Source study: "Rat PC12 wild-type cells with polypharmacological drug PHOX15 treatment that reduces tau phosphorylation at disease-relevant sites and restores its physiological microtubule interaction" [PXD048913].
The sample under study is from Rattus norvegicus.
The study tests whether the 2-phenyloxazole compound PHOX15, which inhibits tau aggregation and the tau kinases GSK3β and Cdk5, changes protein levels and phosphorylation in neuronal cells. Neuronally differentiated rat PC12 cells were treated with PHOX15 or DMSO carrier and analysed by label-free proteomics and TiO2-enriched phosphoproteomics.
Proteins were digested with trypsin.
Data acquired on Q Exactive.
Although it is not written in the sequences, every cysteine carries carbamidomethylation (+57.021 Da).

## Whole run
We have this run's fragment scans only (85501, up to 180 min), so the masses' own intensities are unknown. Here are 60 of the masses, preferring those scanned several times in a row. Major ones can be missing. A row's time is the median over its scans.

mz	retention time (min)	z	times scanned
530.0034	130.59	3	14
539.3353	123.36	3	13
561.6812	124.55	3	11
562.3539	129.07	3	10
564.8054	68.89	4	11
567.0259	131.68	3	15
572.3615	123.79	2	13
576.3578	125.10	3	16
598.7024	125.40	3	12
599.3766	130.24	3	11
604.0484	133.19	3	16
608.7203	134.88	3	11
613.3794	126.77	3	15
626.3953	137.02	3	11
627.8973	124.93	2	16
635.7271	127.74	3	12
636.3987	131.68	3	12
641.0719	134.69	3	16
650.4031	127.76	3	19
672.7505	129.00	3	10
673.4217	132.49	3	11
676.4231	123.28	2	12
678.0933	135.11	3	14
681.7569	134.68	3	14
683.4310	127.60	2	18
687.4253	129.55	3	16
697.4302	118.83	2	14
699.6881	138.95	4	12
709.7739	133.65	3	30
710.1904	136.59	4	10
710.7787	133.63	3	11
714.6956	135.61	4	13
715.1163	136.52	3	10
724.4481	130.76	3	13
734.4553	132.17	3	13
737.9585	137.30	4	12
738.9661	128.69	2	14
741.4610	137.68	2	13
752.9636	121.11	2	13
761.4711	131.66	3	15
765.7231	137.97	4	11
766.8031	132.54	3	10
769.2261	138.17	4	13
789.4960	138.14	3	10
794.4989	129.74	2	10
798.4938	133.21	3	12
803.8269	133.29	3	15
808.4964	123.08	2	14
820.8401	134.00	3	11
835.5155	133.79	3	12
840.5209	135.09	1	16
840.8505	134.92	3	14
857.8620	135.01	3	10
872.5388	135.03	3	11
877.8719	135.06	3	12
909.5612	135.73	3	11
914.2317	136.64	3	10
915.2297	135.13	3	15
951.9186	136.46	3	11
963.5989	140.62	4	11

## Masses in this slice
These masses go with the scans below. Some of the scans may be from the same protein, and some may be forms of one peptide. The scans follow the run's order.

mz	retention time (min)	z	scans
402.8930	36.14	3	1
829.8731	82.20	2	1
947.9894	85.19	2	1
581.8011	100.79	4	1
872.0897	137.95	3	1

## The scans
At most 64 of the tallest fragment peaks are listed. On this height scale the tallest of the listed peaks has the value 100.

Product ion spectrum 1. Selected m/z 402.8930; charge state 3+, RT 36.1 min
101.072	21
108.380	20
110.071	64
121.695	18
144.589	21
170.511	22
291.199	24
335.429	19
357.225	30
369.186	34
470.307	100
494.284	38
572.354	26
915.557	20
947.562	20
Assigned peaks:
- y4, 470.307
- b3 +RSL, 357.225
- b4 +H, 494.284
- b6^2 +QD, 369.186
- immonium Q, 101.072
- immonium H, 110.071
Sequences that fit:
- RSLHQDPVVR, high, 90%
From: Heat shock protein 105 kDa (Hsph1, Q66HA8)

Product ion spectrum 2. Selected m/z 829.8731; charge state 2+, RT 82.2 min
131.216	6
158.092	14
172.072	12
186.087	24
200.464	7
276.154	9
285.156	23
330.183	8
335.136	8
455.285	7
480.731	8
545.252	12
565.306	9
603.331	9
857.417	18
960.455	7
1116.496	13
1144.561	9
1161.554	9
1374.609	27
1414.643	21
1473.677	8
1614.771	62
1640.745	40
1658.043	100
Assigned peaks:
- y4, 565.306
- y6 +YE, 857.417
- y8 +CV, 1116.496
- y10 +EE, 1374.609
- y11 +V, 1473.677
- b2 +NA, 186.087
- b3 +V, 285.156
- a2, 158.092
Sequences that fit:
- NAVEECVYEFRDK, high, 90%
From: Heat shock protein 105 kDa (Hsph1, Q66HA8)

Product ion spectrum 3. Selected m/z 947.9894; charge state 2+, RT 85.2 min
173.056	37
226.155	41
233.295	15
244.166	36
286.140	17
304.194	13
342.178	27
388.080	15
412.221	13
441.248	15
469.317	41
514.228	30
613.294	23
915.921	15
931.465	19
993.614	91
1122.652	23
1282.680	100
Assigned peaks:
- y2 +PK, 244.166
- y4 +PK, 469.317
- y9, 993.614
- y10 +E, 1122.652
- y11 +C, 1282.680
- b1 +[Carbamyl]-E, 173.056
- b2 +L, 286.140
- b4 +NN, 514.228
- b5 +V, 613.294
- y2-H2O, 226.155
- internal-LNN, 342.178
- internal-LNNV, 441.248
Sequences that fit:
- [Carbamyl]-ELNNVCEPVVTQPKPK, high, 90%
From: Heat shock protein 105 kDa (Hsph1, Q66HA8)

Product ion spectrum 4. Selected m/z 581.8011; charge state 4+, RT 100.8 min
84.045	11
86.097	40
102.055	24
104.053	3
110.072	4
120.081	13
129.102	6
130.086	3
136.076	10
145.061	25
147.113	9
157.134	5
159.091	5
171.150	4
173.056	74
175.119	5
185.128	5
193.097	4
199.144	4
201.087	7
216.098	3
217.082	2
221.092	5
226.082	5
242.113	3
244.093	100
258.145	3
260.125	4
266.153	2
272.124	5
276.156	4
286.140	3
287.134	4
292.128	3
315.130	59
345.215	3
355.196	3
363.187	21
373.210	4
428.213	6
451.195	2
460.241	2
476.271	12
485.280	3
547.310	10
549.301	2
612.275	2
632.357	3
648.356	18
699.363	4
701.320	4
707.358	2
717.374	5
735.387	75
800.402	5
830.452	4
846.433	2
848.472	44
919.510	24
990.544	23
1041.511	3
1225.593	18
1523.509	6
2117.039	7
Assigned peaks:
- y1 +R, 175.119
- y4^2 +AER, 266.153
- y8, 1041.511
- y10 +PS, 1225.593
- b7, 800.402
- b13-NH3^2, 707.358
- immonium E-H2O, 84.045
- immonium L/I, 86.097
- immonium E, 102.055
- immonium F, 120.081
Sequences that fit:
- KPVTDCVISVPSFFTDAERR, moderate, 80%
From: Heat shock protein 105 kDa (Hsph1, Q66HA8), if the peptide is right

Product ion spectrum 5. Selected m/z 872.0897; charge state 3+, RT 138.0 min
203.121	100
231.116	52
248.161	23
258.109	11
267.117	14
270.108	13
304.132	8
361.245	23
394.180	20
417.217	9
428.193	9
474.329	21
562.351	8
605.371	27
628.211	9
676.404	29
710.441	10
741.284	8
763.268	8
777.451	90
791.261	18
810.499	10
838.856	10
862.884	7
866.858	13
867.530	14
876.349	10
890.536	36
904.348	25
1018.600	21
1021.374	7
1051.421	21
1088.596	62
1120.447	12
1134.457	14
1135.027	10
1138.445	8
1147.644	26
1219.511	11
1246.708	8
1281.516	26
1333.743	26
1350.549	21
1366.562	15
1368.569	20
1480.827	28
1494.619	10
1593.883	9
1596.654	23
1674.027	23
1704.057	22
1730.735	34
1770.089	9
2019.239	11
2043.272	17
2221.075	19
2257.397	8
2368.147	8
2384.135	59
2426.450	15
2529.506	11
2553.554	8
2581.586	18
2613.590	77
Assigned peaks:
- y2 +TK, 248.161
- y3 +L, 361.245
- y4 +L, 474.329
- y5 +M, 605.371
- y6 +A, 676.404
- y7 +T, 777.451
- y8 +I, 890.536
- y9 +Q, 1018.600
- y10 +E, 1147.644
- y11 +V, 1246.708
- y12 +S, 1333.743
- y13 +F, 1480.827
- y14 +L, 1593.883
- y19, 2221.075
- y20 +Y, 2384.135
- b2 +VM, 231.116
- b3 +Y, 394.180
- b8, 1021.374
- b9 +L, 1134.457
- b10 +F, 1281.516
- b11 +S, 1368.569
- b13 +VE, 1596.654
- b14^2 +Q, 862.884
- b11-H2O, 1350.549
- a2, 203.121
- internal-EQ, 258.109
- internal-TAM, 304.132
- internal-ITAM, 417.217
Sequences that fit:
- VMYMDEDHLFSVEQITAMLLTK, very high, 99%
From: Heat shock protein 105 kDa (Hsph1, Q66HA8)

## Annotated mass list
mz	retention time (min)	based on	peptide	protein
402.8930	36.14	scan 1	RSLHQDPVVR	Hsph1
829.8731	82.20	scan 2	NAVEECVYEFRDK	Hsph1
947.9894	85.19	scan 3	[Carbamyl]-ELNNVCEPVVTQPKPK	Hsph1
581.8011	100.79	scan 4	KPVTDCVISVPSFFTDAERR (uncertain)	Hsph1, if the peptide is right
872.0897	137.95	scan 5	VMYMDEDHLFSVEQITAMLLTK	Hsph1

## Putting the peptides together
- Scans 1, 2, 3 and 5: 4 peptides of Heat shock protein 105 kDa (Hsph1, Q66HA8). These scans cover residues 103-124, 637-649, 773-782 and 792-807 of its 858 residues. Scan 4 may belong here too.